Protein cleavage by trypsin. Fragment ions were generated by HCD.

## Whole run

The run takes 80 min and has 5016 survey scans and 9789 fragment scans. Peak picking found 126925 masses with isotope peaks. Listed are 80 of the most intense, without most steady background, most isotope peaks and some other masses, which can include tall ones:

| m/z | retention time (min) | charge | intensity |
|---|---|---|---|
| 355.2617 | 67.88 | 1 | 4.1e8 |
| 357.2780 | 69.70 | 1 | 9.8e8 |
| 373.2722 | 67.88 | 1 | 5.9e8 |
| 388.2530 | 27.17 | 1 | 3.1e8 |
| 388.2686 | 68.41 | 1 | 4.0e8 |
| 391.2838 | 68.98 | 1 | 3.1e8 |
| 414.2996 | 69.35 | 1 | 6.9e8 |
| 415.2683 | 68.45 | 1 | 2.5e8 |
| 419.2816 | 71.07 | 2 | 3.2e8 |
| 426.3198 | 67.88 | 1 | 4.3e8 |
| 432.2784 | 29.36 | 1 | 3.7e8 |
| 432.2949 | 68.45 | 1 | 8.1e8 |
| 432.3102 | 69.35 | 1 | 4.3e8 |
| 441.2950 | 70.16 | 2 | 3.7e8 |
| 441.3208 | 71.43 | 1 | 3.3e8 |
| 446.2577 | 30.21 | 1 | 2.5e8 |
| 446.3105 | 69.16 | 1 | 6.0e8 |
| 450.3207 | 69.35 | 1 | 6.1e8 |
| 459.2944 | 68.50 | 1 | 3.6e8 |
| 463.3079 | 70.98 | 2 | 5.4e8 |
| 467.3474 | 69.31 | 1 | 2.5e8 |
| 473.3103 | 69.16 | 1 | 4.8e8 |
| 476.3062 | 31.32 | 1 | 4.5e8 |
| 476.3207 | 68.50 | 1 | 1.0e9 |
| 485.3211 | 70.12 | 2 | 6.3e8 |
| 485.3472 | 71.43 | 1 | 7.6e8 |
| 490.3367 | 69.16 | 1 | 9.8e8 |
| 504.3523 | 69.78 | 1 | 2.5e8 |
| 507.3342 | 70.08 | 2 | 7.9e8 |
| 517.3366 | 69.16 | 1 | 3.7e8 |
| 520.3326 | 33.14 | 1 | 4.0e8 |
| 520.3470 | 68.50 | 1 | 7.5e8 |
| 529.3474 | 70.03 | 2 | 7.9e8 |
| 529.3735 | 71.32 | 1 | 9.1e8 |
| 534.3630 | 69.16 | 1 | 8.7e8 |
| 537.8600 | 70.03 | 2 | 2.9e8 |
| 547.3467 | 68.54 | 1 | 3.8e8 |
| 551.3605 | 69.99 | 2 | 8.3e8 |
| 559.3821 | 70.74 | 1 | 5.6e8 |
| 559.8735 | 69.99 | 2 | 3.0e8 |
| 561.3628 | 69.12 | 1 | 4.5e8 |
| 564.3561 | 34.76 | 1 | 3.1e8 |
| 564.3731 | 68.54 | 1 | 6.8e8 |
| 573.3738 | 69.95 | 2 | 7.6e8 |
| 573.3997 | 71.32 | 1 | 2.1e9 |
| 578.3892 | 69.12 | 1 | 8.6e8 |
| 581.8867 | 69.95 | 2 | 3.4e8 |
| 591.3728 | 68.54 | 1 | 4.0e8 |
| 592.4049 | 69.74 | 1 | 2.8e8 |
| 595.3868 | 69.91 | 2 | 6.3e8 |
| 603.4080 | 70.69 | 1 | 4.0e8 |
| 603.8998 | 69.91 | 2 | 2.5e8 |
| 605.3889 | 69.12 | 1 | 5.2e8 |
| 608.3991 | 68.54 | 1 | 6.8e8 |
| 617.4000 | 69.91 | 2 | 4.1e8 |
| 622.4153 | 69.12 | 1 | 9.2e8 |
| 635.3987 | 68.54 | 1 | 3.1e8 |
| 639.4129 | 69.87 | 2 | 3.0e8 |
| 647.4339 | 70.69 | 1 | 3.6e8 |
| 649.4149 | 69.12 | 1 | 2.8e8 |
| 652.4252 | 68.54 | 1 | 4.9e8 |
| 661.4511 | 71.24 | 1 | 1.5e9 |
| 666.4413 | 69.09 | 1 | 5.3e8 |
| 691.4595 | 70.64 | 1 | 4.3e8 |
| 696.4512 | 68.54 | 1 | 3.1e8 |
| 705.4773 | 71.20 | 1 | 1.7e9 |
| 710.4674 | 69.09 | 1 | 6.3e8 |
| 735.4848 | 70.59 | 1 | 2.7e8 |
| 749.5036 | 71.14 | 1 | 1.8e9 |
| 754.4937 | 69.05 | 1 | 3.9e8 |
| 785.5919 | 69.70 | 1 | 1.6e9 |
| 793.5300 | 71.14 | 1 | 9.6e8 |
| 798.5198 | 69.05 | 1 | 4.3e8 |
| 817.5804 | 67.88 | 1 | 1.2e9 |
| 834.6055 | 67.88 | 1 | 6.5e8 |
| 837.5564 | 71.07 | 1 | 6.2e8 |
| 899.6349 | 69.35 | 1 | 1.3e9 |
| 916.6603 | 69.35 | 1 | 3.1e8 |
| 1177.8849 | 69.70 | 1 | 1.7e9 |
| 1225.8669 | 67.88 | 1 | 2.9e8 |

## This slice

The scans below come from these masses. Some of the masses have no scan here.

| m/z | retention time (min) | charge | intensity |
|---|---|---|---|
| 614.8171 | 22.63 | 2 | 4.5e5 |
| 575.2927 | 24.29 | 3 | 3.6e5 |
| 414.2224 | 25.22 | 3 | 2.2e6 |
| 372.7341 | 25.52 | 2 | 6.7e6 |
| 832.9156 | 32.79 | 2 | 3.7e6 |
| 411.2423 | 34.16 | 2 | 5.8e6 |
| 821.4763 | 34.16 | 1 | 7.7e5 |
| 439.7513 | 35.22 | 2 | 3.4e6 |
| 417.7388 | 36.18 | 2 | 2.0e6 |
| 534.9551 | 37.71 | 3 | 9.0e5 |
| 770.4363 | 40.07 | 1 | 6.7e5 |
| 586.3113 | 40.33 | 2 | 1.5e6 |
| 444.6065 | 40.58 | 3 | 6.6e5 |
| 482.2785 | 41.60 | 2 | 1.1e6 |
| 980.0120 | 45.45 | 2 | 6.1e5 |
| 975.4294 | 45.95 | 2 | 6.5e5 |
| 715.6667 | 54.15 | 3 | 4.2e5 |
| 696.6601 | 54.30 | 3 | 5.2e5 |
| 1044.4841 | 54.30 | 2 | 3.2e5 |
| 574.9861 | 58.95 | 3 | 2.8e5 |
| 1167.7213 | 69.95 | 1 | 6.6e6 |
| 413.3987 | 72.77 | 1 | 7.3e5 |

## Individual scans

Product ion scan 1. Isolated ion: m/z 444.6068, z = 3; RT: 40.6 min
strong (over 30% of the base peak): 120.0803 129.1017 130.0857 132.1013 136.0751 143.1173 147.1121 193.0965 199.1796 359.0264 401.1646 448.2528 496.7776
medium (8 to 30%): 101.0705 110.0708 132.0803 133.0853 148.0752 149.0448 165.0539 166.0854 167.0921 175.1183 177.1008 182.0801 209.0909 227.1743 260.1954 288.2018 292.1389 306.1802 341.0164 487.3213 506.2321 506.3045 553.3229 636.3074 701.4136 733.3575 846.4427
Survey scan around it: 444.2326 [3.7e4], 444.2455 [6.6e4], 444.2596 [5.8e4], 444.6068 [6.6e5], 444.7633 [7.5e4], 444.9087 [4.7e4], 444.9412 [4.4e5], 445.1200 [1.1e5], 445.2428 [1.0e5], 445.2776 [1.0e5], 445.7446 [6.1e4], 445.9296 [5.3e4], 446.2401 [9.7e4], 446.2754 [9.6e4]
Proposed peptide: LILPH[+57.0215]VDVQLK (90%)
Fragment annotation:
m/z 101.0705: Q immonium
m/z 110.0708: H immonium
m/z 129.1017: y(1)-H2O
m/z 130.0857: y(1)-NH3
m/z 147.1121: y(1)
m/z 199.1796: a(2)
m/z 227.1743: b(2)
m/z 260.1954: y(2)
m/z 448.2528: y(7)++
m/z 487.3213: y(4)
m/z 496.7776: y(8)++
m/z 506.2321: PH[+57.0215]VD internal
m/z 553.3229: y(9)++
m/z 701.4136: y(6)
m/z 733.3575: PH[+57.0215]VDVQ internal

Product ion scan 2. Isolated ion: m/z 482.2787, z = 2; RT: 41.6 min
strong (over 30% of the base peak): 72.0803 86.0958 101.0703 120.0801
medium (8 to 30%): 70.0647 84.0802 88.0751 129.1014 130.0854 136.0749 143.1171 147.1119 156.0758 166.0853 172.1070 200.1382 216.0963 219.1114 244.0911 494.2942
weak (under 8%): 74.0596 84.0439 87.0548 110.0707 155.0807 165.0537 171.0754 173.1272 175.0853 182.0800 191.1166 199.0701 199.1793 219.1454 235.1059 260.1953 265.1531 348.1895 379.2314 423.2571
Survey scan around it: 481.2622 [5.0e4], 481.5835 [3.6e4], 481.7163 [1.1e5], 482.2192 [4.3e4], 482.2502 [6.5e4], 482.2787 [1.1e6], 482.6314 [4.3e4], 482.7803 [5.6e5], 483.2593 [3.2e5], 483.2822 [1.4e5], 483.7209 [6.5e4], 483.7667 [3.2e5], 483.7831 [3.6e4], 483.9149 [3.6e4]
Proposed peptide: [+57.0215]-ADLIAYLK (70%) or none of these (30%)
Fragment annotation:
m/z 84.0802: K-NH3 immonium
m/z 86.0958: L/I immonium
m/z 101.0703: a(1)
m/z 129.1014: y(1)-H2O
m/z 130.0854: y(1)-NH3
m/z 136.0749: Y immonium
m/z 147.1119: y(1)
m/z 216.0963: a(2)
m/z 235.1059: AY internal
m/z 244.0911: b(2)
m/z 260.1953: y(2)
m/z 348.1895: IAY internal
m/z 423.2571: y(3)
m/z 494.2942: y(4)

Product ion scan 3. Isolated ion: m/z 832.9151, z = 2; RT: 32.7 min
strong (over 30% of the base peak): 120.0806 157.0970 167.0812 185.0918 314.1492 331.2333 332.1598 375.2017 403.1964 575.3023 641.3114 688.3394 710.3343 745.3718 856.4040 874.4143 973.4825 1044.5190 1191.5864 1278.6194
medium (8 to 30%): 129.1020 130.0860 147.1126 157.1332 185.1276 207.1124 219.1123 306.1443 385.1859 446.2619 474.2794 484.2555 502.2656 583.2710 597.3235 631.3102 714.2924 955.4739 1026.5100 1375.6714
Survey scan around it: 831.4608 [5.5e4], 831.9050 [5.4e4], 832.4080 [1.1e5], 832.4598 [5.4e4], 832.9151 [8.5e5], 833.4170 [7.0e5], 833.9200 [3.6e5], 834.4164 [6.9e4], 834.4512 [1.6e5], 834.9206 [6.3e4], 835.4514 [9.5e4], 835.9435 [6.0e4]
Proposed peptide: [+57.0215]-IAPSFAVESMEDALK (20%) or IAPSFAVESM[+57.0215]EDALK (15%) or none of these (65%)
Fragment annotation, assuming the first:
m/z 120.0806: F immonium
m/z 129.1020: y(1)-H2O
m/z 130.0860: y(1)-NH3
m/z 147.1126: y(1)
m/z 331.2333: y(3)
m/z 446.2619: y(4)
m/z 575.3023: y(5)
m/z 688.3394: y(6)-H2O

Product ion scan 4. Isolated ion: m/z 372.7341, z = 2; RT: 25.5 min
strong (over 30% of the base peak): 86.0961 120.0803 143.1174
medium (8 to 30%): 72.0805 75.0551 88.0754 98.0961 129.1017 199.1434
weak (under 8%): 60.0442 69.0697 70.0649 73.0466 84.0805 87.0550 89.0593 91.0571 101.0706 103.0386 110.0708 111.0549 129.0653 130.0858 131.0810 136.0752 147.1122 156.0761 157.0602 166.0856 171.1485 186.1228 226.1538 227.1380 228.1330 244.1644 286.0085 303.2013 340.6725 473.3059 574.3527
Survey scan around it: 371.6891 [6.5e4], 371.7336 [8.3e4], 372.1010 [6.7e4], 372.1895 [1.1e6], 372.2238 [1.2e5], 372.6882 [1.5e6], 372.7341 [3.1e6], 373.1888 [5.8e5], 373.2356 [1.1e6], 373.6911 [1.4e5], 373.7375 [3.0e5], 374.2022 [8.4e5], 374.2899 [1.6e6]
Proposed peptide: [+57.0215]-ITGLGVK (70%) or none of these (30%)
Fragment annotation:
m/z 72.0805: V immonium
m/z 84.0805: K-NH3 immonium
m/z 86.0961: L/I immonium
m/z 129.1017: y(1)-H2O
m/z 130.0858: y(1)-NH3
m/z 143.1174: a(1)
m/z 147.1122: y(1)
m/z 228.1330: GLG internal
m/z 244.1644: a(2)
m/z 303.2013: y(3)
m/z 473.3059: y(5)
m/z 574.3527: y(6)

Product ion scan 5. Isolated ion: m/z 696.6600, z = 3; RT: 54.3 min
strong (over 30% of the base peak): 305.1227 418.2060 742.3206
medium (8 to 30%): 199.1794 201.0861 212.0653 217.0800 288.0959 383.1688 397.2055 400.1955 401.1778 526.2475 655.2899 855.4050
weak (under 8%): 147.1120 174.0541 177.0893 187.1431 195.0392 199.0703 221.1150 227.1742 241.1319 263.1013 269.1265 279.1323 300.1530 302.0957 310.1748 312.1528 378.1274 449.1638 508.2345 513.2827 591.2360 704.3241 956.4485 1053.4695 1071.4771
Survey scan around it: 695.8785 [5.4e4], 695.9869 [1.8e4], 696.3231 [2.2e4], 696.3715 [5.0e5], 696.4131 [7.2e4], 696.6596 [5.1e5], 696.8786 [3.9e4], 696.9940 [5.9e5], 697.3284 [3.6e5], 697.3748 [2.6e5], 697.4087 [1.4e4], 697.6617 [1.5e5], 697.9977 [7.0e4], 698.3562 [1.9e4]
Proposed peptide: AAFDDAIAELDTLSEESYK (99%)
Fragment annotation:
m/z 147.1120: y(1)
m/z 300.1530: DAI internal
m/z 302.0957: DDA internal
m/z 310.1748: y(2)
m/z 378.1274: FDD internal
m/z 397.2055: y(3)
m/z 449.1638: AFDD internal
m/z 508.2345: y(4)-H2O
m/z 526.2475: y(4)
m/z 591.2360: b(6)
m/z 655.2899: y(5)
m/z 704.3241: b(7)
m/z 742.3206: y(6)
m/z 855.4050: y(7)
m/z 956.4485: y(8)
m/z 1053.4695: y(9)-H2O
m/z 1071.4771: y(9)

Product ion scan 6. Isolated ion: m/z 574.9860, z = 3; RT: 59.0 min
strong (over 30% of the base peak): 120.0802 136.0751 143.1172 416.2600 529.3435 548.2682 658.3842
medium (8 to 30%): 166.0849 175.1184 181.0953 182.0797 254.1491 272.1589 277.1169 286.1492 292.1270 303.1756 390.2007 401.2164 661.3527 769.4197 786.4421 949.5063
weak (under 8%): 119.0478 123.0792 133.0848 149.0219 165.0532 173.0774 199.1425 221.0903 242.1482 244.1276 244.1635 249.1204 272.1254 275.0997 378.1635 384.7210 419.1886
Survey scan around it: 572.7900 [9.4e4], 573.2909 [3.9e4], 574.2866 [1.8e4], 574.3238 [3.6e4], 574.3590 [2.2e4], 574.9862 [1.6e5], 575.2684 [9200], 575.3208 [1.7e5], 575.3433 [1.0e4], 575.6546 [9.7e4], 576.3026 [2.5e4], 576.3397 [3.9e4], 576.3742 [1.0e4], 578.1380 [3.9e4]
Proposed peptide: [+57.0215]-ITFELIYQELLQR (75%) or none of these (25%)
Fragment annotation:
m/z 120.0802: F immonium
m/z 136.0751: Y immonium
m/z 143.1172: a(1)
m/z 175.1184: y(1)
m/z 242.1482: LQ internal
m/z 244.1635: a(2)
m/z 249.1204: TF internal
m/z 254.1491: b(2)-H2O
m/z 272.1589: b(2)
m/z 277.1169: FE internal
m/z 286.1492: y(2)-NH3
m/z 292.1270: YQ internal
m/z 303.1756: y(2)
m/z 378.1635: TFE internal
m/z 384.7210: y(6)-H2O++
m/z 390.2007: FEL internal
m/z 401.2164: b(3)-H2O
m/z 416.2600: y(3)
m/z 529.3435: y(4)
m/z 548.2682: b(4)
m/z 658.3842: y(5)
m/z 661.3527: b(5)
m/z 769.4197: y(6)-NH3
m/z 786.4421: y(6)
m/z 949.5063: y(7)

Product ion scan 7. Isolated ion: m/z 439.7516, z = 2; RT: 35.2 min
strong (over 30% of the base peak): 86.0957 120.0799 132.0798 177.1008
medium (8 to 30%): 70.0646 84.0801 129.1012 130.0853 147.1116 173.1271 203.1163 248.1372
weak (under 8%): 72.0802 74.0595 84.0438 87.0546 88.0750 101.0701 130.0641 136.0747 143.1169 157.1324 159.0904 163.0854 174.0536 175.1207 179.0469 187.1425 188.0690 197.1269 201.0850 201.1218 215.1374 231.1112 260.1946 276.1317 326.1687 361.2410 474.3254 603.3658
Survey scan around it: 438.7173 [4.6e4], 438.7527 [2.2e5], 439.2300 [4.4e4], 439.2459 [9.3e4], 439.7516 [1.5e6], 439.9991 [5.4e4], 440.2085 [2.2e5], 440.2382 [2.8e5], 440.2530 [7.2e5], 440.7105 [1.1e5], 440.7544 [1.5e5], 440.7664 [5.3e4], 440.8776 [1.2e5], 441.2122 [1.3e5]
Proposed peptide: [+57.0215]-FAELTLK (75%) or none of these (25%)
Fragment annotation:
m/z 74.0595: T immonium
m/z 84.0438: E-H2O immonium
m/z 84.0801: K-NH3 immonium
m/z 86.0957: L/I immonium
m/z 120.0799: F immonium
m/z 129.1012: y(1)-H2O
m/z 130.0853: y(1)-NH3
m/z 147.1116: y(1)
m/z 177.1008: a(1)
m/z 187.1425: LT-CO internal
m/z 197.1269: LT-H2O internal
m/z 201.0850: AE internal
m/z 215.1374: LT internal
m/z 248.1372: a(2)
m/z 260.1946: y(2)
m/z 276.1317: b(2)
m/z 361.2410: y(3)
m/z 474.3254: y(4)
m/z 603.3658: y(5)

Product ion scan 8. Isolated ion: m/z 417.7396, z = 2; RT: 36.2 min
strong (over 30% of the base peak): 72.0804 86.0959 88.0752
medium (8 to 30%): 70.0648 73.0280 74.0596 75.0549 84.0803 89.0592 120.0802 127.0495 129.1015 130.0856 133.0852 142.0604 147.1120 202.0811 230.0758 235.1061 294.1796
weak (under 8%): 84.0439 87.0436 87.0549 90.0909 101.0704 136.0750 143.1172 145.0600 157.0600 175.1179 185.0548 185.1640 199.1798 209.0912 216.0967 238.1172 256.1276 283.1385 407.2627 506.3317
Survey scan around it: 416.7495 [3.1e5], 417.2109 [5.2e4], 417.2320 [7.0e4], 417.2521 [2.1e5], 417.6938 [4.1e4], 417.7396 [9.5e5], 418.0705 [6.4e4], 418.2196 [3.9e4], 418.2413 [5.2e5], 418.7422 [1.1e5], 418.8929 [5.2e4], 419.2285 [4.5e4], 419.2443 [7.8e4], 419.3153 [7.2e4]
Proposed peptide: [+57.0215]-DGVVLFK (70%) or none of these (30%)
Fragment annotation:
m/z 72.0804: V immonium
m/z 84.0803: K-NH3 immonium
m/z 86.0959: L/I immonium
m/z 120.0802: F immonium
m/z 129.1015: y(1)-H2O
m/z 130.0856: y(1)-NH3
m/z 145.0600: a(1)
m/z 147.1120: y(1)
m/z 202.0811: a(2)
m/z 230.0758: b(2)
m/z 294.1796: y(2)
m/z 407.2627: y(3)
m/z 506.3317: y(4)

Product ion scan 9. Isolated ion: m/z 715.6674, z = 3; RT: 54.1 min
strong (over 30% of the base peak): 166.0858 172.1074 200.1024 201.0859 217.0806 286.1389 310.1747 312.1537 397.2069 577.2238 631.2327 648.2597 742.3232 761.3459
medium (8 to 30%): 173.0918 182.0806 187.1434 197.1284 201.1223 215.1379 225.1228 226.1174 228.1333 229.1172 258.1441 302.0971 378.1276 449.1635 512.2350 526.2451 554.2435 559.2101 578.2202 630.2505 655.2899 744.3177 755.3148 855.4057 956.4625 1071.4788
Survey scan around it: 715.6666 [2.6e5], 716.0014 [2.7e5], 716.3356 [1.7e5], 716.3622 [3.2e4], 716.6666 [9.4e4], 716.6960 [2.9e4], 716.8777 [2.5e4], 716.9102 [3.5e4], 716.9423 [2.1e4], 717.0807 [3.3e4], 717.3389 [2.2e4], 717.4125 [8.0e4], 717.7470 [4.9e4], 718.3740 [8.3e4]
Relative to scan 5, this peptide measures about 57.02 Da heavier. The peaks in common include that scan's y(2), y(3), y(4), y(5), y(6), y(7), y(8) and y(9). Shifted by that mass: that scan's b(6) to 648.2597, b(7) to 761.3459.
Proposed peptide: [+57.0215]-AAFDDAIAELDTLSEESYK (70%) or none of these (30%)
Fragment annotation:
m/z 172.1074: a(2)
m/z 173.0918: AE-CO internal
m/z 187.1434: TL-CO internal
m/z 197.1284: TL-H2O internal
m/z 200.1024: b(2)
m/z 201.0859: AE internal
m/z 201.1223: LS internal
m/z 215.1379: TL internal
m/z 217.0806: DT internal
m/z 229.1172: LD internal
m/z 302.0971: DDA internal
m/z 310.1747: y(2)
m/z 378.1276: FDD internal
m/z 397.2069: y(3)
m/z 449.1635: AFDD internal
m/z 526.2451: y(4)
m/z 559.2101: b(5)-H2O
m/z 577.2238: b(5)
m/z 630.2505: b(6)-H2O
m/z 648.2597: b(6)
m/z 655.2899: y(5)
m/z 742.3232: y(6)
m/z 761.3459: b(7)
m/z 855.4057: y(7)
m/z 956.4625: y(8)
m/z 1071.4788: y(9)

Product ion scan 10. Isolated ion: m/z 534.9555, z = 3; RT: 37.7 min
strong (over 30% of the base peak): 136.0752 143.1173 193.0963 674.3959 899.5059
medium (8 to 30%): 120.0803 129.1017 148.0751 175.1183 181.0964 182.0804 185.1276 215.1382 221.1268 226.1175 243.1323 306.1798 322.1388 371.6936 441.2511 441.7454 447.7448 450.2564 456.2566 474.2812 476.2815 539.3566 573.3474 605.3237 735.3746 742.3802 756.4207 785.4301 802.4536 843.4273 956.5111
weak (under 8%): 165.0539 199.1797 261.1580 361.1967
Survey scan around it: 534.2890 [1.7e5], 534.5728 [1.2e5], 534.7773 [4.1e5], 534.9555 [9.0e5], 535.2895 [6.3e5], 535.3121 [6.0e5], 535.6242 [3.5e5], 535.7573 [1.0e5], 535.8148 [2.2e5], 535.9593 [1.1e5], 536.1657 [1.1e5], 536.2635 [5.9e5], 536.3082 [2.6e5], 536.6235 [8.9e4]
Proposed peptide: [+57.0215]-YEALLLTHETSIR (65%) or none of these (35%)
Fragment annotation:
m/z 136.0752: Y immonium
m/z 175.1183: y(1)
m/z 193.0963: a(1)
m/z 322.1388: a(2)
m/z 371.6936: y(6)++
m/z 476.2815: y(4)
m/z 605.3237: y(5)
m/z 742.3802: y(6)
m/z 843.4273: y(7)
m/z 956.5111: y(8)

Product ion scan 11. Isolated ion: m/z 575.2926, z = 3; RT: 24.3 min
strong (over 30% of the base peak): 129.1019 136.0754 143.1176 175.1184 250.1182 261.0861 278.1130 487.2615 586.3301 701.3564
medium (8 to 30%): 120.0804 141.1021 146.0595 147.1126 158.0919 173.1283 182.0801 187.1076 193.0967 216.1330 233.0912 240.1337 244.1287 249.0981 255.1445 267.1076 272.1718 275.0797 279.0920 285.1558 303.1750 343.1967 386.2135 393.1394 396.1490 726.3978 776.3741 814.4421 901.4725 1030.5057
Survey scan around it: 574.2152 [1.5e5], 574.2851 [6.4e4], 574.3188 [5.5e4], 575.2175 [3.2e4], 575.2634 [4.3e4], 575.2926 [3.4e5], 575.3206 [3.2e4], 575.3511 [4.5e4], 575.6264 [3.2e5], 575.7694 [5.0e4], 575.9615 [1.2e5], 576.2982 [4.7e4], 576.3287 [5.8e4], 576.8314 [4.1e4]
Proposed peptide: [+57.0215]-IKEHEESLDVTNPR (45%) or IKEH[+57.0215]EESLDVTNPR (20%) or none of these (35%)
Fragment annotation, assuming the first:
m/z 141.1021: b(2)-H2O++
m/z 143.1176: a(1)
m/z 158.0919: y(1)-NH3
m/z 175.1184: y(1)
m/z 249.0981: EH-H2O internal
m/z 255.1445: y(2)-NH3
m/z 267.1076: EH internal
m/z 272.1718: y(2)
m/z 285.1558: y(5)-NH3++
m/z 386.2135: y(3)
m/z 396.1490: EHE internal
m/z 487.2615: y(4)
m/z 586.3301: y(5)
m/z 701.3564: y(6)
m/z 814.4421: y(7)
m/z 901.4725: y(8)
m/z 1030.5057: y(9)

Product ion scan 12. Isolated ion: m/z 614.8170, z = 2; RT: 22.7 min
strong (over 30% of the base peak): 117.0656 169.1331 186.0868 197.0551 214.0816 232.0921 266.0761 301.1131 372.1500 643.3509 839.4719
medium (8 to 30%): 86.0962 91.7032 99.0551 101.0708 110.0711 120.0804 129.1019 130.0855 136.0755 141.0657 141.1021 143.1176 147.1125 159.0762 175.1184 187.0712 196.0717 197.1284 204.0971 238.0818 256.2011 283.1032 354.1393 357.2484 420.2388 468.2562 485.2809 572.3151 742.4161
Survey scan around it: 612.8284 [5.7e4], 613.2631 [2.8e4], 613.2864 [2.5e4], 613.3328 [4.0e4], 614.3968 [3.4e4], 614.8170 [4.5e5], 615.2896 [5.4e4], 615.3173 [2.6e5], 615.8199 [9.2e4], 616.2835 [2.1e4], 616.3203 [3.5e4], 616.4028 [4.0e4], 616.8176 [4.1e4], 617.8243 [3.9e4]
Proposed peptide: [+57.0215]-SSSAPVASPNVR (75%) or none of these (25%)
Fragment annotation:
m/z 117.0656: a(1)
m/z 141.0657: SA-H2O internal
m/z 159.0762: SA internal
m/z 169.1331: PV-CO internal
m/z 175.1184: y(1)
m/z 197.1284: PV internal
m/z 204.0971: a(2)
m/z 214.0816: b(2)-H2O
m/z 232.0921: b(2)
m/z 301.1131: b(3)-H2O
m/z 372.1500: b(4)-H2O
m/z 420.2388: y(8)++
m/z 468.2562: y(4)-NH3
m/z 485.2809: y(4)
m/z 572.3151: y(5)
m/z 643.3509: y(6)
m/z 742.4161: y(7)
m/z 839.4719: y(8)

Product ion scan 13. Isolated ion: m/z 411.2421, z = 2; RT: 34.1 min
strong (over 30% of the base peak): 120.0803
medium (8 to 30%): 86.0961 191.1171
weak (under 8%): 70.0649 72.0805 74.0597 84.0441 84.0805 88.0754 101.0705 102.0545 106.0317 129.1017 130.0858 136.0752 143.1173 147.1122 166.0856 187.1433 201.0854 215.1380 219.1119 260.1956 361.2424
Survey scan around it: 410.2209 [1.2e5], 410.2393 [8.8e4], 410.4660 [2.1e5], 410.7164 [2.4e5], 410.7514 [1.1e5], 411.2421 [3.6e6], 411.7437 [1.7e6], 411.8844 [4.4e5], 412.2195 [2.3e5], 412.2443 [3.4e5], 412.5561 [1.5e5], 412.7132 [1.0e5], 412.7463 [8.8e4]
Proposed peptide: FAELTLK (85%) or none of these (15%)
Fragment annotation:
m/z 74.0597: T immonium
m/z 84.0441: E-H2O immonium
m/z 84.0805: K-NH3 immonium
m/z 86.0961: L/I immonium
m/z 102.0545: E immonium
m/z 120.0803: F immonium
m/z 129.1017: y(1)-H2O
m/z 130.0858: y(1)-NH3
m/z 147.1122: y(1)
m/z 187.1433: LT-CO internal
m/z 191.1171: a(2)
m/z 201.0854: AE internal
m/z 215.1380: LT internal
m/z 219.1119: b(2)
m/z 260.1956: y(2)
m/z 361.2424: y(3)

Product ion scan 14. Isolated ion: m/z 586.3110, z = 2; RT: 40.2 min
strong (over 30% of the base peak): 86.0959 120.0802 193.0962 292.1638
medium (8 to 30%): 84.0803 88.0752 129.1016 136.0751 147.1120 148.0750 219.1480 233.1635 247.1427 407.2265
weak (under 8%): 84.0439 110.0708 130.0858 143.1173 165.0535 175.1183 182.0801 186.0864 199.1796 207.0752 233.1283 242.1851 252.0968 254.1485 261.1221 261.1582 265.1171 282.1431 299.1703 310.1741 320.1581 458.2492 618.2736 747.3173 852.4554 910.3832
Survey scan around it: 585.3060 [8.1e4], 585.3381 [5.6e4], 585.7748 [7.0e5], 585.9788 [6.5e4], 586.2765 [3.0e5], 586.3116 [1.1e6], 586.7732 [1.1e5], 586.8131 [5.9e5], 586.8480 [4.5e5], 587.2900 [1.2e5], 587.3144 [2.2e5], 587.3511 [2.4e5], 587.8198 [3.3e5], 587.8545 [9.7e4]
Proposed peptide: [+57.0215]-YVANLFPYK (50%) or none of these (50%)
Fragment annotation:
m/z 84.0803: K-NH3 immonium
m/z 86.0959: L/I immonium
m/z 120.0802: F immonium
m/z 129.1016: y(1)-H2O
m/z 130.0858: y(1)-NH3
m/z 136.0751: Y immonium
m/z 147.1120: y(1)
m/z 186.0864: AN internal
m/z 193.0962: a(1)
m/z 233.1283: PY-CO internal
m/z 233.1635: LF-CO internal
m/z 261.1221: PY internal
m/z 261.1582: LF internal
m/z 292.1638: a(2)
m/z 299.1703: ANL internal
m/z 310.1741: y(2)
m/z 320.1581: b(2)
m/z 407.2265: y(3)
m/z 852.4554: y(7)

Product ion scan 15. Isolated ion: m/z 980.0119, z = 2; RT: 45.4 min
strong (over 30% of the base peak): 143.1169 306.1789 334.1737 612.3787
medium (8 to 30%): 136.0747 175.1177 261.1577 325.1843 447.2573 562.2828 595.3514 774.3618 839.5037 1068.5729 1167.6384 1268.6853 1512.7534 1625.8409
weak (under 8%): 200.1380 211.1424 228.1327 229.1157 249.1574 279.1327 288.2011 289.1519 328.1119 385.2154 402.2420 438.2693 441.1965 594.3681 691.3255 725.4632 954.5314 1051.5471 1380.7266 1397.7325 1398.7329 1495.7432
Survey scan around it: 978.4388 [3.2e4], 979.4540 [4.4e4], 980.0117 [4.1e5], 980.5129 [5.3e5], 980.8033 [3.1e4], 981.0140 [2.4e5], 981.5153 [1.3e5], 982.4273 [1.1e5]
Proposed peptide: [+57.0215]-LYIDETVNDNIPLNLR (70%) or none of these (30%)
Fragment annotation:
m/z 136.0747: Y immonium
m/z 143.1169: a(1)
m/z 175.1177: y(1)
m/z 200.1380: NI-CO internal
m/z 211.1424: IP internal
m/z 228.1327: NI internal
m/z 229.1157: ID internal
m/z 288.2011: y(2)
m/z 306.1789: a(2)
m/z 325.1843: NIP internal
m/z 334.1737: b(2)
m/z 385.2154: y(3)-NH3
m/z 402.2420: y(3)
m/z 438.2693: NIPL internal
m/z 447.2573: b(3)
m/z 562.2828: b(4)
m/z 595.3514: y(5)-NH3
m/z 612.3787: y(5)
m/z 691.3255: b(5)
m/z 725.4632: y(6)
m/z 774.3618: b(6)-H2O
m/z 839.5037: y(7)
m/z 954.5314: y(8)
m/z 1051.5471: y(9)-NH3
m/z 1068.5729: y(9)
m/z 1167.6384: y(10)
m/z 1268.6853: y(11)
m/z 1397.7325: y(12)
m/z 1398.7329: y(12) iso1
m/z 1512.7534: y(13)
m/z 1625.8409: y(14)

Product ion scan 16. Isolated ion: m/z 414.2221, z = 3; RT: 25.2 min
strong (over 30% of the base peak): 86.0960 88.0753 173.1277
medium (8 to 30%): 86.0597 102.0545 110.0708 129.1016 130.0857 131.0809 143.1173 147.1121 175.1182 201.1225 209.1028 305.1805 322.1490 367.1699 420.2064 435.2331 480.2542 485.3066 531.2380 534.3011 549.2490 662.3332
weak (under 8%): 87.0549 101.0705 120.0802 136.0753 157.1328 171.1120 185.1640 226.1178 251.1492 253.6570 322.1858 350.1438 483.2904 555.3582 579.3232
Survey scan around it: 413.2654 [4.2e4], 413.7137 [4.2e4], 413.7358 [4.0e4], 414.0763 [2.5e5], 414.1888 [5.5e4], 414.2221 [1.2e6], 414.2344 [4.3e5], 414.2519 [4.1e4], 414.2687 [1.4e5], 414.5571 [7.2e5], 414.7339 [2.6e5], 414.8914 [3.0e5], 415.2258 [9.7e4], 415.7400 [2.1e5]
Proposed peptide: [+57.0215]-TAHIVLEDGTK (45%) or TAH[+57.0215]IVLEDGTK (25%) or none of these (30%)
Fragment annotation, assuming the first:
m/z 86.0960: L/I immonium
m/z 102.0545: E immonium
m/z 110.0708: H immonium
m/z 129.1016: y(1)-H2O
m/z 130.0857: y(1)-NH3
m/z 131.0809: a(1)
m/z 147.1121: y(1)
m/z 209.1028: AH internal
m/z 251.1492: HI internal
m/z 305.1805: y(3)
m/z 322.1858: AHI internal
m/z 367.1699: b(3)
m/z 420.2064: y(4)
m/z 480.2542: b(4)
m/z 531.2380: y(5)-H2O
m/z 549.2490: y(5)
m/z 579.3232: b(5)
m/z 662.3332: y(6)

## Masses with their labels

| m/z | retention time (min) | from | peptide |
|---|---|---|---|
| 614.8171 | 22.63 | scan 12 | [+57.0215]-SSSAPVASPNVR (uncertain) |
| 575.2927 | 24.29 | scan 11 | [+57.0215]-IKEHEESLDVTNPR (only a guess) |
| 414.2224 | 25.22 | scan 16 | [+57.0215]-TAHIVLEDGTK (only a guess) |
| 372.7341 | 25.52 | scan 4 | [+57.0215]-ITGLGVK (uncertain) |
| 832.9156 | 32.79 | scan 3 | [+57.0215]-IAPSFAVESMEDALK (only a guess) |
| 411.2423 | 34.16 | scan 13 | FAELTLK |
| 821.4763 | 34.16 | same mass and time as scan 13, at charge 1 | FAELTLK |
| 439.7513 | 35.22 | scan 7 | [+57.0215]-FAELTLK (uncertain) |
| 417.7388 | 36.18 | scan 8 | [+57.0215]-DGVVLFK (uncertain) |
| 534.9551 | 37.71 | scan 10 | [+57.0215]-YEALLLTHETSIR (uncertain) |
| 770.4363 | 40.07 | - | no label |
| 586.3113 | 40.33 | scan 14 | [+57.0215]-YVANLFPYK (uncertain) |
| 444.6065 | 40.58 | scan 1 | LILPH[+57.0215]VDVQLK |
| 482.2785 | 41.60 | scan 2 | [+57.0215]-ADLIAYLK (uncertain) |
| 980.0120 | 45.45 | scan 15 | [+57.0215]-LYIDETVNDNIPLNLR (uncertain) |
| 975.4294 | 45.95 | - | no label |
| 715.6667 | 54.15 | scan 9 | [+57.0215]-AAFDDAIAELDTLSEESYK (uncertain) |
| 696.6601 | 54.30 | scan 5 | AAFDDAIAELDTLSEESYK |
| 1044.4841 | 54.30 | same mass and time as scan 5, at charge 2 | AAFDDAIAELDTLSEESYK |
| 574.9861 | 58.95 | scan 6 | [+57.0215]-ITFELIYQELLQR (uncertain) |
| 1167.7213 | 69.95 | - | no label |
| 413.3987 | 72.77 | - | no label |